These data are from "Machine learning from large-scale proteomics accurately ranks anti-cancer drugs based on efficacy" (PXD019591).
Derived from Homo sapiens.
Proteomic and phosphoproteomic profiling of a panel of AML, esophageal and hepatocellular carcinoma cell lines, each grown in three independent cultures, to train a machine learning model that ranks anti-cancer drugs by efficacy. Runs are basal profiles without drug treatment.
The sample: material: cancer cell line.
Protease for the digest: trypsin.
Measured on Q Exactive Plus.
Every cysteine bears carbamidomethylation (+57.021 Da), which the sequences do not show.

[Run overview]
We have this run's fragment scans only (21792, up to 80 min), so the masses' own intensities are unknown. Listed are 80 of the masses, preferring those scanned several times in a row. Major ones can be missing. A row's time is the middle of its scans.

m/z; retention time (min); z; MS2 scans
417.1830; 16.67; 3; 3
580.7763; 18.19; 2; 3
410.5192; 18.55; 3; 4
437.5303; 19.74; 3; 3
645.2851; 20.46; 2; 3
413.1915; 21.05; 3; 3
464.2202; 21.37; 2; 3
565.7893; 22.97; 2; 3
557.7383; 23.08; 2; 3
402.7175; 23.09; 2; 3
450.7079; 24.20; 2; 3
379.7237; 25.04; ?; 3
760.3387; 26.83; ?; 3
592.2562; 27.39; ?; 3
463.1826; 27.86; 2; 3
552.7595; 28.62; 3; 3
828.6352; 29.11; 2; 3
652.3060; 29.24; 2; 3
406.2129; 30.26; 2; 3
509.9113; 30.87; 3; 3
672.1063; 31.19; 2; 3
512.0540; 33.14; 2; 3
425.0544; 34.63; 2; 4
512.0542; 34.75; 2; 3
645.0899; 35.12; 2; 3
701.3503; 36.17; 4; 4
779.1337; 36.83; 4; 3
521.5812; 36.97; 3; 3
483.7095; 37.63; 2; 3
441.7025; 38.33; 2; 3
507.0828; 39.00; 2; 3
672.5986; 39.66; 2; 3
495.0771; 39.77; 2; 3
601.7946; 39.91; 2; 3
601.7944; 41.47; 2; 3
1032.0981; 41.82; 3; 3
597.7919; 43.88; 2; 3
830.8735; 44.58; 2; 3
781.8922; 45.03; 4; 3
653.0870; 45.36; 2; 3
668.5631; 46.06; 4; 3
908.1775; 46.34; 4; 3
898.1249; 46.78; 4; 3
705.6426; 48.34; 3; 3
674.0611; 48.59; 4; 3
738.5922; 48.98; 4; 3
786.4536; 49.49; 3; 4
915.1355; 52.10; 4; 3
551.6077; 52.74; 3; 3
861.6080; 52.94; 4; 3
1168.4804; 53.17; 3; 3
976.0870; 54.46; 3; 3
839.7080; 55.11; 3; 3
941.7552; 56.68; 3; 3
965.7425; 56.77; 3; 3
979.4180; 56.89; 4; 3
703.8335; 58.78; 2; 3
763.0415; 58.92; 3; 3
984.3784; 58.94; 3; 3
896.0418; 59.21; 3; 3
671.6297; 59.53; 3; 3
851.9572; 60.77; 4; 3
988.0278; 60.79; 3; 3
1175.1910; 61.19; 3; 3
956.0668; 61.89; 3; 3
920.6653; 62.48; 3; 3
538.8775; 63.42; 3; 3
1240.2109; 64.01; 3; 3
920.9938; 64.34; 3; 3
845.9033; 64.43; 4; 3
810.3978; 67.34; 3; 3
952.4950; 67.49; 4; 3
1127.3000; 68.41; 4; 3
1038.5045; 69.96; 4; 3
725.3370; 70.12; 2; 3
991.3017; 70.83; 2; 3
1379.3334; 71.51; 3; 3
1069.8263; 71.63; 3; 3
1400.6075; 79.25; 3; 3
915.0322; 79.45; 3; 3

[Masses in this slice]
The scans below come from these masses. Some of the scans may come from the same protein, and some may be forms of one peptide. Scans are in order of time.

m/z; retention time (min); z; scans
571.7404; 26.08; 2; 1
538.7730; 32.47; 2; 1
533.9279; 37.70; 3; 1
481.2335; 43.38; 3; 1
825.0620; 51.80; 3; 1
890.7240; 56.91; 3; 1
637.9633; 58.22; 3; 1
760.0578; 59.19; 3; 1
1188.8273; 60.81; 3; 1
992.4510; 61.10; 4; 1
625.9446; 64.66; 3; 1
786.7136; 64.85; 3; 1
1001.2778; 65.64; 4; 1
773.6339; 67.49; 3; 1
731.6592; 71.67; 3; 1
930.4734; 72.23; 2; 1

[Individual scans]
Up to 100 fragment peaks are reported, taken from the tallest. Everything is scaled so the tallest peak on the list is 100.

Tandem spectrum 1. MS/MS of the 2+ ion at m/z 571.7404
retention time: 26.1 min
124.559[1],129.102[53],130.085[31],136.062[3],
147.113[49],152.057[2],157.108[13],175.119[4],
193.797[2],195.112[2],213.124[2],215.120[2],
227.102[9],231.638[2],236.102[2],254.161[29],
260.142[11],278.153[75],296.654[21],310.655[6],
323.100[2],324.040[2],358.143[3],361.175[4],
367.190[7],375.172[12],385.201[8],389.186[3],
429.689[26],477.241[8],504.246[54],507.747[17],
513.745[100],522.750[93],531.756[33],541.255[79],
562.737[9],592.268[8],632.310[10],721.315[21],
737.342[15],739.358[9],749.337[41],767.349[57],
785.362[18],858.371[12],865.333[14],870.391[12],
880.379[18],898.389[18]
Peak annotations: y(1) = 147.113, y(2) = 278.153, y(4) = 504.246, b(2) = 254.161, b(3) = 385.201, b(7) = 865.333, y(1)-H2O = 129.102, y(1)-NH3 = 130.085, y(2)-H2O = 260.142, y(3)-H2O = 389.186, b(3)-H2O = 367.190, b(5)-H3PO4 = 541.255, b(7)-H3PO4 = 767.349, b(8)-H3PO4 = 898.389, prec-H3PO4++ = 522.750, prec-H2O++ = 562.737, int PE = 227.102, int PEM = 358.143
Proposed peptide: RPMSS[+79.9663]PEMK
Match probability: 0.80
Lower-ranked matches: RPMS[+79.9663]SPEMK (prob. 0.20)
The doubt is over which residue is modified.
From: Host cell factor 1 (HCFC1, P51610)

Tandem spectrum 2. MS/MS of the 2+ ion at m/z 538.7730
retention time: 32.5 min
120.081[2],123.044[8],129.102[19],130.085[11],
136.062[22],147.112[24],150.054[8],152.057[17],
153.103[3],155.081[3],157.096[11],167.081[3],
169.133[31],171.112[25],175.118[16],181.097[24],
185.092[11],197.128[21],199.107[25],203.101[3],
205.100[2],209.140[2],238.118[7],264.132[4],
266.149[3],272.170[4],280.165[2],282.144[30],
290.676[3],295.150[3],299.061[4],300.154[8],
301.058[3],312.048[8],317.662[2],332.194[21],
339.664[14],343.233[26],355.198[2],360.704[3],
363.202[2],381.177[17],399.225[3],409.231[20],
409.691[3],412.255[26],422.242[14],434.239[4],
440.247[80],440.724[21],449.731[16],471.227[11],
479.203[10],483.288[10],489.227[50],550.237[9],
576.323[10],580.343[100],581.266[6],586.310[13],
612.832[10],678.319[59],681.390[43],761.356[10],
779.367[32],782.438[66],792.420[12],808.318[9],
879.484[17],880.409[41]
Peak annotations: y(1) = 147.112, y(3) = 343.233, y(5) = 581.266, y(6) = 678.319, y(6)++ = 339.664, y(7) = 779.367, y(8) = 880.409, b(2) = 197.128, b(4) = 399.225, y(1)-H2O = 129.102, y(1)-NH3 = 130.085, y(4)-H3PO4 = 412.255, y(5)-H3PO4 = 483.288, y(6)-H3PO4 = 580.343, y(6)-H3PO4++ = 290.676, y(7)-H3PO4 = 681.390, y(7)-H2O = 761.356, y(7)-H2O++ = 381.177, y(8)-H3PO4 = 782.438, y(9)-H3PO4 = 879.484, y(9)-H3PO4++ = 440.247, b(3)-H2O = 280.165, a(2) = 169.133, int PT-CO = 171.112, int PT-H2O = 181.097, int TT-H2O = 185.092, int PT = 199.107, int TT = 203.101, int PTT-H2O = 282.144, int PTT = 300.154
Proposed peptide: VPTTPAS[+79.9663]PVK
Match probability: 0.99
From: Protein Jade-1 (JADE1, Q6IE81)

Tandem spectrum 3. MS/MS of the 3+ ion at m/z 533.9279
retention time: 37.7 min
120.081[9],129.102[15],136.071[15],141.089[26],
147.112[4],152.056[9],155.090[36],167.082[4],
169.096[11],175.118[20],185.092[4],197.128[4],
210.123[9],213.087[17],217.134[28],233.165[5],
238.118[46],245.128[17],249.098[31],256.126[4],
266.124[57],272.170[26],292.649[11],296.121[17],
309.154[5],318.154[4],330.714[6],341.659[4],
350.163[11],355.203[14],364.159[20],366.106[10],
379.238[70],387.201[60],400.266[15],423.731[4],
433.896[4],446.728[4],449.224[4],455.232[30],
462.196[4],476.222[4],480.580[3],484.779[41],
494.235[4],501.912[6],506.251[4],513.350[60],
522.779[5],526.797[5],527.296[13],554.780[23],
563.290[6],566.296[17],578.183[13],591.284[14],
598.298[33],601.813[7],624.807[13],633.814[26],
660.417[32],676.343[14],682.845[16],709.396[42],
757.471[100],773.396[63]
Peak annotations: y(1) = 175.118, y(2) = 272.170, y(3) = 400.266, y(4) = 513.350, y(5) = 660.417, y(5)++ = 330.714, y(6) = 757.471, y(6)++ = 379.238, b(2) = 266.124, y(9)-H3PO4++ = 526.797, b(2)-NH3 = 249.098, int PST[+79.9663] = 366.106, int PST[+79.9663]PD = 578.183, immonium F = 120.081
Proposed peptide: HQPST[+79.9663]PDPFLKPR
Match probability: 0.95
From: Histone-lysine N-methyltransferase 2D (KMT2D, O14686)

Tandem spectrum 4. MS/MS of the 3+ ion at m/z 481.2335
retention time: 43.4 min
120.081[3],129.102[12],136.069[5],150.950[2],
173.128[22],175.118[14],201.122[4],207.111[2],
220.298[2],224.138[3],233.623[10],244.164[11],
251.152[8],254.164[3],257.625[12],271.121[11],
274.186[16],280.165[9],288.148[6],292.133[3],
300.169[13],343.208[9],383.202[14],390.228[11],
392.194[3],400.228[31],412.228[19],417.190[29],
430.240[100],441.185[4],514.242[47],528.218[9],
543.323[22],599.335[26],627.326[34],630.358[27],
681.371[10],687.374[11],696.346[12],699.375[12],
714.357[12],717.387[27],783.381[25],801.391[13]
Peak annotations: y(1) = 175.118, y(2) = 274.186, y(3) = 441.185, y(4) = 528.218, b(2) = 288.148, b(3) = 417.190, b(4) = 514.242, b(4)++ = 257.625, b(5) = 627.326, b(6) = 714.357, b(7) = 801.391, y(3)-H3PO4 = 343.208, y(4)-H3PO4 = 430.240, y(5)-H3PO4 = 543.323, y(6)-H3PO4 = 630.358, y(7)-H3PO4 = 717.387, b(2)-NH3 = 271.121, b(6)-H2O = 696.346, b(7)-H2O = 783.381, b(7)-H2O++ = 392.194, a(5) = 599.335, int LS-CO = 173.128, int LS = 201.122, int REP = 383.202
Proposed peptide: MREPLSSISS[+79.9663]VR
Match probability: 0.98
From: Sphingosine 1-phosphate receptor 4 (S1PR4, O95977)

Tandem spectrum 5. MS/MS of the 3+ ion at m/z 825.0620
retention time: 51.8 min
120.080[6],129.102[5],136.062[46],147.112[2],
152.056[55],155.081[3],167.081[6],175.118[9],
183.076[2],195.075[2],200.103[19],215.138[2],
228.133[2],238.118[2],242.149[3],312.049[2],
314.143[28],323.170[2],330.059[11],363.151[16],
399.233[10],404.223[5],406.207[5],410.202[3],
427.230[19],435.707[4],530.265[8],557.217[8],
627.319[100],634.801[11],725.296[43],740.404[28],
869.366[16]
Peak annotations: y(1) = 175.118, y(3) = 404.223, y(6) = 725.296, y(6)++ = 363.151, b(2) = 200.103, b(3) = 314.143, b(4) = 427.230, y(5)-H3PO4 = 530.265, y(6)-H3PO4 = 627.319, y(7)-H3PO4 = 740.404, b(2)-NH3 = 183.076, b(4)-NH3 = 410.202, a(4) = 399.233, int PG = 155.081, int NL = 228.133, int LQ = 242.149, int PENTD = 557.217
Proposed peptide: AQNLPQSPENTDLQVIPGS[+79.9663]QTR
Match probability: 0.85
From: Metal transporter CNNM3 (CNNM3, Q8NE01)

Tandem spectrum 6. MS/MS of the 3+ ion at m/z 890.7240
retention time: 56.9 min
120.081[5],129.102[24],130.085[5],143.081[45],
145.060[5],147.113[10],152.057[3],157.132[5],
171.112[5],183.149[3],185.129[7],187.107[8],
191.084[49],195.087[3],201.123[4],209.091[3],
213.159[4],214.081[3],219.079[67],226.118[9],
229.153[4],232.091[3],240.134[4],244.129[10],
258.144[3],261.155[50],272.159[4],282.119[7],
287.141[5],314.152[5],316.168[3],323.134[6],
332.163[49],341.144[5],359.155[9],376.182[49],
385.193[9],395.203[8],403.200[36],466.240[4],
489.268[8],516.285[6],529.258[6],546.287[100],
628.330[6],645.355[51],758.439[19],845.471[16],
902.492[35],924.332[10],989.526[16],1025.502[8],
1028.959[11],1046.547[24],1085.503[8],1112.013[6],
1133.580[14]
Peak annotations: y(1) = 147.113, y(2) = 261.155, y(3) = 376.182, y(4) = 489.268, y(5) = 546.287, y(6) = 645.355, y(7) = 758.439, y(8) = 845.471, y(9) = 902.492, y(10) = 989.526, y(11) = 1046.547, y(12) = 1133.580, b(2) = 219.079, b(3) = 332.163, b(4) = 403.200, b(5) = 516.285, b(10) = 1025.502, y(1)-H2O = 129.102, y(1)-NH3 = 130.085, y(2)-NH3 = 244.129, y(3)-NH3 = 359.155, y(5)-NH3 = 529.258, y(6)-NH3 = 628.330, y(21)-H3PO4++ = 1028.959, y(22)-H3PO4++ = 1085.503, b(3)-H2O = 314.152, b(4)-H2O = 385.193, a(2) = 191.084, int SG = 145.060, int LA-CO = 157.132, int GI = 171.112, int LA = 185.129, int GH = 195.087, int IS = 201.123, int LV = 213.159, int SGS-H2O = 214.081, int SGS = 232.091, int ISG-H2O = 240.134, int ISG = 258.144, int AIS = 272.159, int SGH = 282.119, int MLA = 316.168, int ISGH = 395.203
Proposed peptide: SMLAISGHLDS[+79.9663]DDDSGSGSLVGIDNK
Match probability: 0.90
Lower-ranked matches: SMLAIS[+79.9663]GHLDSDDDSGSGSLVGIDNK (prob. 0.05)
The doubt is over which residue is modified.
From: TSC22 domain family protein 4 (TSC22D4, Q9Y3Q8)

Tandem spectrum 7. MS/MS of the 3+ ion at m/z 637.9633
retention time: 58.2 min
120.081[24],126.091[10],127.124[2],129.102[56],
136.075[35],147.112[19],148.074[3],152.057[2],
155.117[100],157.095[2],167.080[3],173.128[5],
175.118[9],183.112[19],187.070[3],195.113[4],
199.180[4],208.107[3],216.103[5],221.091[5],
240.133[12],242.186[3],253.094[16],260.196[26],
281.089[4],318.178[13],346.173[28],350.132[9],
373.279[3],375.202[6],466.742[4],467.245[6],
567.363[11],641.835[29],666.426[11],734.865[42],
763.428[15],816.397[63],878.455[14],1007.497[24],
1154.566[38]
Peak annotations: y(1) = 147.112, y(2) = 260.196, y(3) = 373.279, y(6) = 763.428, y(7) = 878.455, y(8) = 1007.497, y(9) = 1154.566, y(10)++ = 641.835, y(12)++ = 734.865, y(13)++ = 816.397, b(2) = 281.089, y(1)-H2O = 129.102, y(2)-H2O = 242.186, b(2)-H3PO4 = 183.112, b(3)-H3PO4 = 346.173, a(2) = 253.094, int GE = 187.070, int YG = 221.091, int YGE = 350.132, int NFI = 375.202, immonium F = 120.081, immonium Y = 136.075
Proposed peptide: S[+79.9663]IYGEKFEDENFILK
Match probability: 0.99
From: Peptidyl-prolyl cis-trans isomerase A (PPIA, P62937)

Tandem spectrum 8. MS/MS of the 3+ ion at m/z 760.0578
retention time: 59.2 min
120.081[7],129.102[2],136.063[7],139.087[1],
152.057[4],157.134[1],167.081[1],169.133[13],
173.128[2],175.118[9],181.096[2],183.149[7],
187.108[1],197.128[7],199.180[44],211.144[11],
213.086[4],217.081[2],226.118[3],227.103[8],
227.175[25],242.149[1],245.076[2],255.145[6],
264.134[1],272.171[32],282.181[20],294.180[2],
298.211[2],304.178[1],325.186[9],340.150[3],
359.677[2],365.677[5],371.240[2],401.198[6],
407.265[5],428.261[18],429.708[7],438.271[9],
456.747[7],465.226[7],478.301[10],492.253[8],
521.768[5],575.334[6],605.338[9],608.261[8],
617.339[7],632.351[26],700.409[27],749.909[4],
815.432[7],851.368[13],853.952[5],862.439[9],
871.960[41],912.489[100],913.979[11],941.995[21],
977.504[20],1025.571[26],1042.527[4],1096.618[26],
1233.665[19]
Peak annotations: y(1) = 175.118, y(6) = 700.409, y(7) = 815.432, y(8) = 912.489, y(8)++ = 456.747, y(9) = 1025.571, y(10) = 1096.618, y(11) = 1233.665, y(11)++ = 617.339, y(16)++ = 871.960, b(2) = 227.175, b(3) = 298.211, y(14)-H2O++ = 749.909, y(18)-H3PO4++ = 941.995, y(19)-H3PO4++ = 977.504, b(5)-H3PO4 = 438.271, a(2) = 199.180, int LP-CO = 183.149, int SV = 187.108, int LP = 211.144, int PD = 213.086, int PE = 227.103, int LAG = 242.149, int ALP = 282.181, int PSVHA = 492.253, int PSVHAL = 605.338
Proposed peptide: LLAGT[+79.9663]PEPSVHALPDALNNLR
Match probability: 0.95
From: Delta-like protein 3 (DLL3, Q9NYJ7)

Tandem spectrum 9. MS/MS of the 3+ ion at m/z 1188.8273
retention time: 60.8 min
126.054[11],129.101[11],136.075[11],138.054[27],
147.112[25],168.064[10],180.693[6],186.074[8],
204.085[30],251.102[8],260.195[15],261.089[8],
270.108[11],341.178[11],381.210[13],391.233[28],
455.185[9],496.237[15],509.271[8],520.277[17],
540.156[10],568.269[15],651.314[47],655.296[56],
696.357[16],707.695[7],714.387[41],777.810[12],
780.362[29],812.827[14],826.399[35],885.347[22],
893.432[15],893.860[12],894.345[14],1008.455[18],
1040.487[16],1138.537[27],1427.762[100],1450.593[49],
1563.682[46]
Peak annotations: y(1) = 147.112, y(2) = 260.195, y(3) = 391.233, y(4) = 520.277, y(5) = 651.314, y(6) = 780.362, y(7) = 893.432, y(8) = 1008.455, b(4) = 455.185, b(5) = 568.269, b(6) = 655.296, b(14)++ = 777.810, y(1)-H2O = 129.101, y(12)-H3PO4 = 1450.593, y(13)-H3PO4 = 1563.682, b(15)-NH3++ = 812.827, b(16)-H2O++ = 893.860, b(16)-NH3++ = 894.345, int SY = 251.102, int EM = 261.089, immonium Y = 136.075
Proposed peptide: STEHLSPNDNENDTSYVIES[+79.9663]DEDLEMEMLK
Match probability: 0.90
From: Bifunctional 3'-5' exonuclease/ATP-dependent helicase WRN (WRN, Q14191)

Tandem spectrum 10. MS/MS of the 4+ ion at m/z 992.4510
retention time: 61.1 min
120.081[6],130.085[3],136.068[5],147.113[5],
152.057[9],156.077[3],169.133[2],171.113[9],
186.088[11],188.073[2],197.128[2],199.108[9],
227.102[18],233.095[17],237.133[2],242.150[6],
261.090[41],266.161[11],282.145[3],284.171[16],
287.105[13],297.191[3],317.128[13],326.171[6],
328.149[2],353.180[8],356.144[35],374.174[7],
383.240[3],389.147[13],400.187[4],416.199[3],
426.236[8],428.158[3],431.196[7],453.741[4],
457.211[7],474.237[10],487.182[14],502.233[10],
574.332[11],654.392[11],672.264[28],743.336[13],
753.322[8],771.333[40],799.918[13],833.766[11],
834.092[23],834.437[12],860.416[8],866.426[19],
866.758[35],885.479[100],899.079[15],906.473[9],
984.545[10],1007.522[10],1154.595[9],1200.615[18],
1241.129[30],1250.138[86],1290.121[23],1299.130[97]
Peak annotations: y(1) = 147.113, y(2) = 284.171, y(3) = 383.240, y(6) = 654.392, y(8) = 906.473, y(8)++ = 453.741, y(9) = 1007.522, y(10) = 1154.595, y(14)++ = 799.918, y(23)+++ = 899.079, b(2) = 261.090, b(3) = 374.174, b(4) = 431.196, b(5) = 502.233, y(1)-NH3 = 130.085, y(2)-H2O = 266.161, y(15)-H3PO4++ = 834.437, y(23)-H3PO4++ = 1299.130, a(2) = 233.095, a(5) = 474.237, int LGA = 242.150, int MGQ = 317.128, int PLD = 326.171, int PEE = 356.144, int MGQV = 416.199, int PEEM = 487.182, int PEEMGQ = 672.264, immonium F = 120.081
Proposed peptide: MELGAPEEMGQVPPLDS[+79.9663]RPSS[+79.9663]PALYFTHDASLVHK
Match probability: 0.45
Lower-ranked matches: MELGAPEEMGQVPPLDSRPS[+79.9663]S[+79.9663]PALYFTHDASLVHK (prob. 0.40)
The doubt is over which residue is modified.
From: TSC22 domain family protein 4 (TSC22D4, Q9Y3Q8)

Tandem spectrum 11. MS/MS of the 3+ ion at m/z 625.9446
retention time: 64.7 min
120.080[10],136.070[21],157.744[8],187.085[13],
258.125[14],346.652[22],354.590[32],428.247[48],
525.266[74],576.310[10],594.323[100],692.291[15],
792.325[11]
Peak annotations: y(4) = 428.247, y(6) = 692.291, y(6)++ = 346.652, b(2) = 258.125, y(6)-H3PO4 = 594.323, immonium F = 120.080
Proposed peptide: AWSFYDDVTVPS[+79.9663]PPSK
Match probability: 0.60
From: RNA N(6)-adenosine-methyltransferase METTL16 (METTL16, Q86W50), if the peptide is right

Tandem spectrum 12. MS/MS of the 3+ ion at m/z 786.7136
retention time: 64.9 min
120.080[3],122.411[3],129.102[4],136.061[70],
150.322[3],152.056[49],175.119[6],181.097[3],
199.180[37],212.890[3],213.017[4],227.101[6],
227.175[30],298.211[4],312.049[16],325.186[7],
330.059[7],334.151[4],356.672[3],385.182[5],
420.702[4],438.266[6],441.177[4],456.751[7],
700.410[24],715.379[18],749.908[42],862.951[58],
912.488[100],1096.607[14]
Relative to scan 8, the neutral mass is about 79.97 Da heavier. Shared peaks include scan 8's b(2), b(3), y(1), y(6), y(8), y(8)++ and y(10).
Peak annotations: y(1) = 175.119, y(6) = 700.410, y(8) = 912.488, y(8)++ = 456.751, y(10) = 1096.607, b(2) = 227.175, b(3) = 298.211, y(14)-H3PO4++ = 749.908, y(16)-H3PO4++ = 862.951, b(5)-H3PO4 = 438.266, a(2) = 199.180, int PE = 227.101
Proposed peptide: LLAGT[+79.9663]PEPS[+79.9663]VHALPDALNNLR
Match probability: 0.90
From: Delta-like protein 3 (DLL3, Q9NYJ7)

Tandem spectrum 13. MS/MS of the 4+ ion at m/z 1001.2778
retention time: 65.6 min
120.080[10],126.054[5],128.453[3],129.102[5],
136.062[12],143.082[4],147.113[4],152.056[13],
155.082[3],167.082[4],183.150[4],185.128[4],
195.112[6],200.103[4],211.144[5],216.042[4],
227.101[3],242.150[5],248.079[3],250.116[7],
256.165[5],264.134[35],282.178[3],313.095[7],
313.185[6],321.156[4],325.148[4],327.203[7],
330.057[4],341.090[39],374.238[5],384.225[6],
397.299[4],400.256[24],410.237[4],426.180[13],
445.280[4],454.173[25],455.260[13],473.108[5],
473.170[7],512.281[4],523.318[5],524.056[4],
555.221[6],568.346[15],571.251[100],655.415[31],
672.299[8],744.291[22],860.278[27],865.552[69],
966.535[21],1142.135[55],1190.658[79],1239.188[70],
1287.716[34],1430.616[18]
Peak annotations: y(1) = 147.113, y(3) = 374.238, y(4) = 445.280, y(6) = 655.415, y(8) = 865.552, y(21)++ = 1142.135, y(22)++ = 1190.658, y(23)++ = 1239.188, y(24)++ = 1287.716, b(2) = 143.082, b(3) = 256.165, b(4) = 384.225, b(5) = 455.260, b(6) = 568.346, b(10) = 966.535, y(1)-H2O = 129.102, int PL-CO = 183.150, int AL = 185.128, int PP = 195.112, int QA = 200.103, int PL = 211.144, int LQ = 242.150, int ALQ = 313.185
Proposed peptide: AALQALQAQAPTS[+79.9663]PPPPPPPLKAEQEEEGLPLPLANIK
Match probability: 0.80
Lower-ranked matches: AALQALQAQAPT[+79.9663]SPPPPPPPLKAEQEEEGLPLPLANIK (prob. 0.10)
The doubt is over which residue is modified.
From: Zinc finger protein 579 (ZNF579, Q8NAF0)

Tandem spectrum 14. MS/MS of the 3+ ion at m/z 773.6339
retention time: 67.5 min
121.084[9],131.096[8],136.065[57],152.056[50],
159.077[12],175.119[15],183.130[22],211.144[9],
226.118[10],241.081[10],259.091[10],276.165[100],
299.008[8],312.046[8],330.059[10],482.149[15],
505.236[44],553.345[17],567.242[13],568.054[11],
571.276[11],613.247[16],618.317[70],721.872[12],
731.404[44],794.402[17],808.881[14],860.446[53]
Peak annotations: y(1) = 175.119, y(2) = 276.165, y(4) = 505.236, y(5) = 618.317, y(6) = 731.404, y(7) = 860.446, b(2) = 259.091, b(2)-H2O = 241.081, b(6)-H3PO4 = 613.247
Proposed peptide: EEGS[+79.9663]DIEDEDMEELLNDTR
Match probability: 0.90
From: ATP-dependent RNA helicase DDX55 (DDX55, Q8NHQ9)

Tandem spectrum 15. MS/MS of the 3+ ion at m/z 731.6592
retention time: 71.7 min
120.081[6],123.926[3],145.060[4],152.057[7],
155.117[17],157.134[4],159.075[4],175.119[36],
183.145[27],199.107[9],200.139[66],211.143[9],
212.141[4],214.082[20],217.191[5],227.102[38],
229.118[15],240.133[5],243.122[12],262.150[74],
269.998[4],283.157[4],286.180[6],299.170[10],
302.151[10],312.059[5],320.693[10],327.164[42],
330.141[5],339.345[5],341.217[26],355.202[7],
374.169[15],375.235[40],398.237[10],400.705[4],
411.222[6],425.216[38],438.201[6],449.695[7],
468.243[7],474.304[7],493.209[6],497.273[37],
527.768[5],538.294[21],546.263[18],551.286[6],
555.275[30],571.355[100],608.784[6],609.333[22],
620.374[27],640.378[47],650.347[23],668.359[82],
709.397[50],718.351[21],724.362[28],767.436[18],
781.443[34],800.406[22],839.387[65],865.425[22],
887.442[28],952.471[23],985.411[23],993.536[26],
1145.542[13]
Peak annotations: y(1) = 175.119, y(2) = 262.150, y(3) = 375.235, y(4) = 474.304, y(5) = 571.355, y(5)++ = 286.180, y(7)++ = 449.695, y(8) = 985.411, y(8)++ = 493.209, b(2) = 145.060, b(3) = 312.059, y(6)-H3PO4 = 640.378, y(6)-H3PO4++ = 320.693, y(7)-H3PO4 = 800.406, y(7)-H3PO4++ = 400.705, y(8)-H3PO4 = 887.442, y(12)-H3PO4 = 1145.542, y(13)-H3PO4++ = 608.784, b(3)-H3PO4 = 214.082, b(4)-H3PO4 = 327.164, b(6)-H3PO4 = 555.275, b(7)-H3PO4 = 668.359, b(8)-H3PO4 = 781.443, int VE = 229.118, int IAGG = 299.170
Proposed peptide: SGS[+79.9663]IVELIAGGGSSCS[+79.9663]PVLSR
Match probability: 0.85
Lower-ranked matches: S[+79.9663]GSIVELIAGGGSSCS[+79.9663]PVLSR (prob. 0.15)
The doubt is over which residue is modified.
From: Huntingtin (HTT, P42858)

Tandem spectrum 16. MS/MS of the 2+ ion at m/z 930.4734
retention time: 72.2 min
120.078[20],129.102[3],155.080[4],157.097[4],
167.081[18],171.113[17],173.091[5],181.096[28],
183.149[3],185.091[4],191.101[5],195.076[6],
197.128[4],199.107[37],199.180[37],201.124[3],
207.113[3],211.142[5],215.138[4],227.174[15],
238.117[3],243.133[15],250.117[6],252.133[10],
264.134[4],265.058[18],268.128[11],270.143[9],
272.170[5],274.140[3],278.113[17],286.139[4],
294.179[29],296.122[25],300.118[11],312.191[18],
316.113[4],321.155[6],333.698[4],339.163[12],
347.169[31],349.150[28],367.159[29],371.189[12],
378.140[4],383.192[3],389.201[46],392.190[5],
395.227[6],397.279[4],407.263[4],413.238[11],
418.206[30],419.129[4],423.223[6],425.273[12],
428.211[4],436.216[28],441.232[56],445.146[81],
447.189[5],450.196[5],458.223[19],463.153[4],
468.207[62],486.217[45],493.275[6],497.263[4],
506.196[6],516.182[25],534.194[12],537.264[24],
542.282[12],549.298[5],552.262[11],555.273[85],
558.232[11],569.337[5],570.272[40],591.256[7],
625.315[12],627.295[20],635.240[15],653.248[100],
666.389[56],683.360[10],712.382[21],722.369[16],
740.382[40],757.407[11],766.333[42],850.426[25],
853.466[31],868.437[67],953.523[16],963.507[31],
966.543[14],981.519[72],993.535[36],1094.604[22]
Peak annotations: y(2) = 191.101, y(4) = 389.201, y(6) = 653.248, y(7) = 766.333, b(2) = 227.174, b(4) = 425.273, b(8) = 853.466, b(9) = 966.543, b(10) = 1094.604, y(2)-H2O = 173.091, y(3)-H2O = 274.140, y(4)-H2O = 371.189, y(5)-H3PO4 = 458.223, y(6)-H3PO4 = 555.273, y(6)-H2O = 635.240, b(4)-H2O = 407.263, a(2) = 199.180, a(4) = 397.279, int PTA-H2O = 252.133, int PTA = 270.143, int IPT-H2O = 294.179, int IPT = 312.191, int EEG = 316.113, int LPS[+79.9663] = 378.140, int EGLQ = 428.211, int PTLE = 441.232, int PS[+79.9663]PT = 463.153, int QLPS[+79.9663] = 506.196, int PS[+79.9663]PTA = 534.194, int PTLEE = 570.272, int PTLEEG = 627.295
Proposed peptide: IIPTLEEGLQLPS[+79.9663]PTAT
Match probability: 0.99
From: Heterogeneous nuclear ribonucleoprotein K (HNRNPK, P61978)

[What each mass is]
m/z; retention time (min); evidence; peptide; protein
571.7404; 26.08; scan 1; RPMSS[+79.9663]PEMK (site uncertain); HCFC1
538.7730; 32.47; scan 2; VPTTPAS[+79.9663]PVK; JADE1
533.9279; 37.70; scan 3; HQPST[+79.9663]PDPFLKPR; KMT2D
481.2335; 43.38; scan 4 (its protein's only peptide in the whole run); MREPLSSISS[+79.9663]VR; S1PR4 (rests on one peptide)
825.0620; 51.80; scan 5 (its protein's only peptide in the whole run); AQNLPQSPENTDLQVIPGS[+79.9663]QTR; CNNM3 (rests on one peptide)
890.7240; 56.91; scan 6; SMLAISGHLDS[+79.9663]DDDSGSGSLVGIDNK (site uncertain); TSC22D4
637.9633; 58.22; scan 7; S[+79.9663]IYGEKFEDENFILK; PPIA
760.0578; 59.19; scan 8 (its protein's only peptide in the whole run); LLAGT[+79.9663]PEPSVHALPDALNNLR; DLL3 (rests on one peptide)
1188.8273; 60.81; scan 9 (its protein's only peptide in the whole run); STEHLSPNDNENDTSYVIES[+79.9663]DEDLEMEMLK; WRN (rests on one peptide)
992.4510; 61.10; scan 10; MELGAPEEMGQVPPLDS[+79.9663]RPSS[+79.9663]PALYFTHDASLVHK (site uncertain); TSC22D4
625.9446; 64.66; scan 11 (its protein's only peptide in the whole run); AWSFYDDVTVPS[+79.9663]PPSK (uncertain); METTL16, if the peptide is right (rests on one peptide)
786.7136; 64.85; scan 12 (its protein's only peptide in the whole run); LLAGT[+79.9663]PEPS[+79.9663]VHALPDALNNLR; DLL3 (rests on one peptide)
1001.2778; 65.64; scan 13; AALQALQAQAPTS[+79.9663]PPPPPPPLKAEQEEEGLPLPLANIK (site uncertain); ZNF579
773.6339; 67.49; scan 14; EEGS[+79.9663]DIEDEDMEELLNDTR; DDX55
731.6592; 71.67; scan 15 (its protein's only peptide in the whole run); SGS[+79.9663]IVELIAGGGSSCS[+79.9663]PVLSR (site uncertain); HTT (rests on one peptide)
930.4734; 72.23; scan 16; IIPTLEEGLQLPS[+79.9663]PTAT; HNRNPK

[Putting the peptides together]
- Scans 6 and 10: 2 peptides of TSC22 domain family protein 4 (TSC22D4, Q9Y3Q8). These scans cover residues 244-278 and 296-321 of its 395 residues.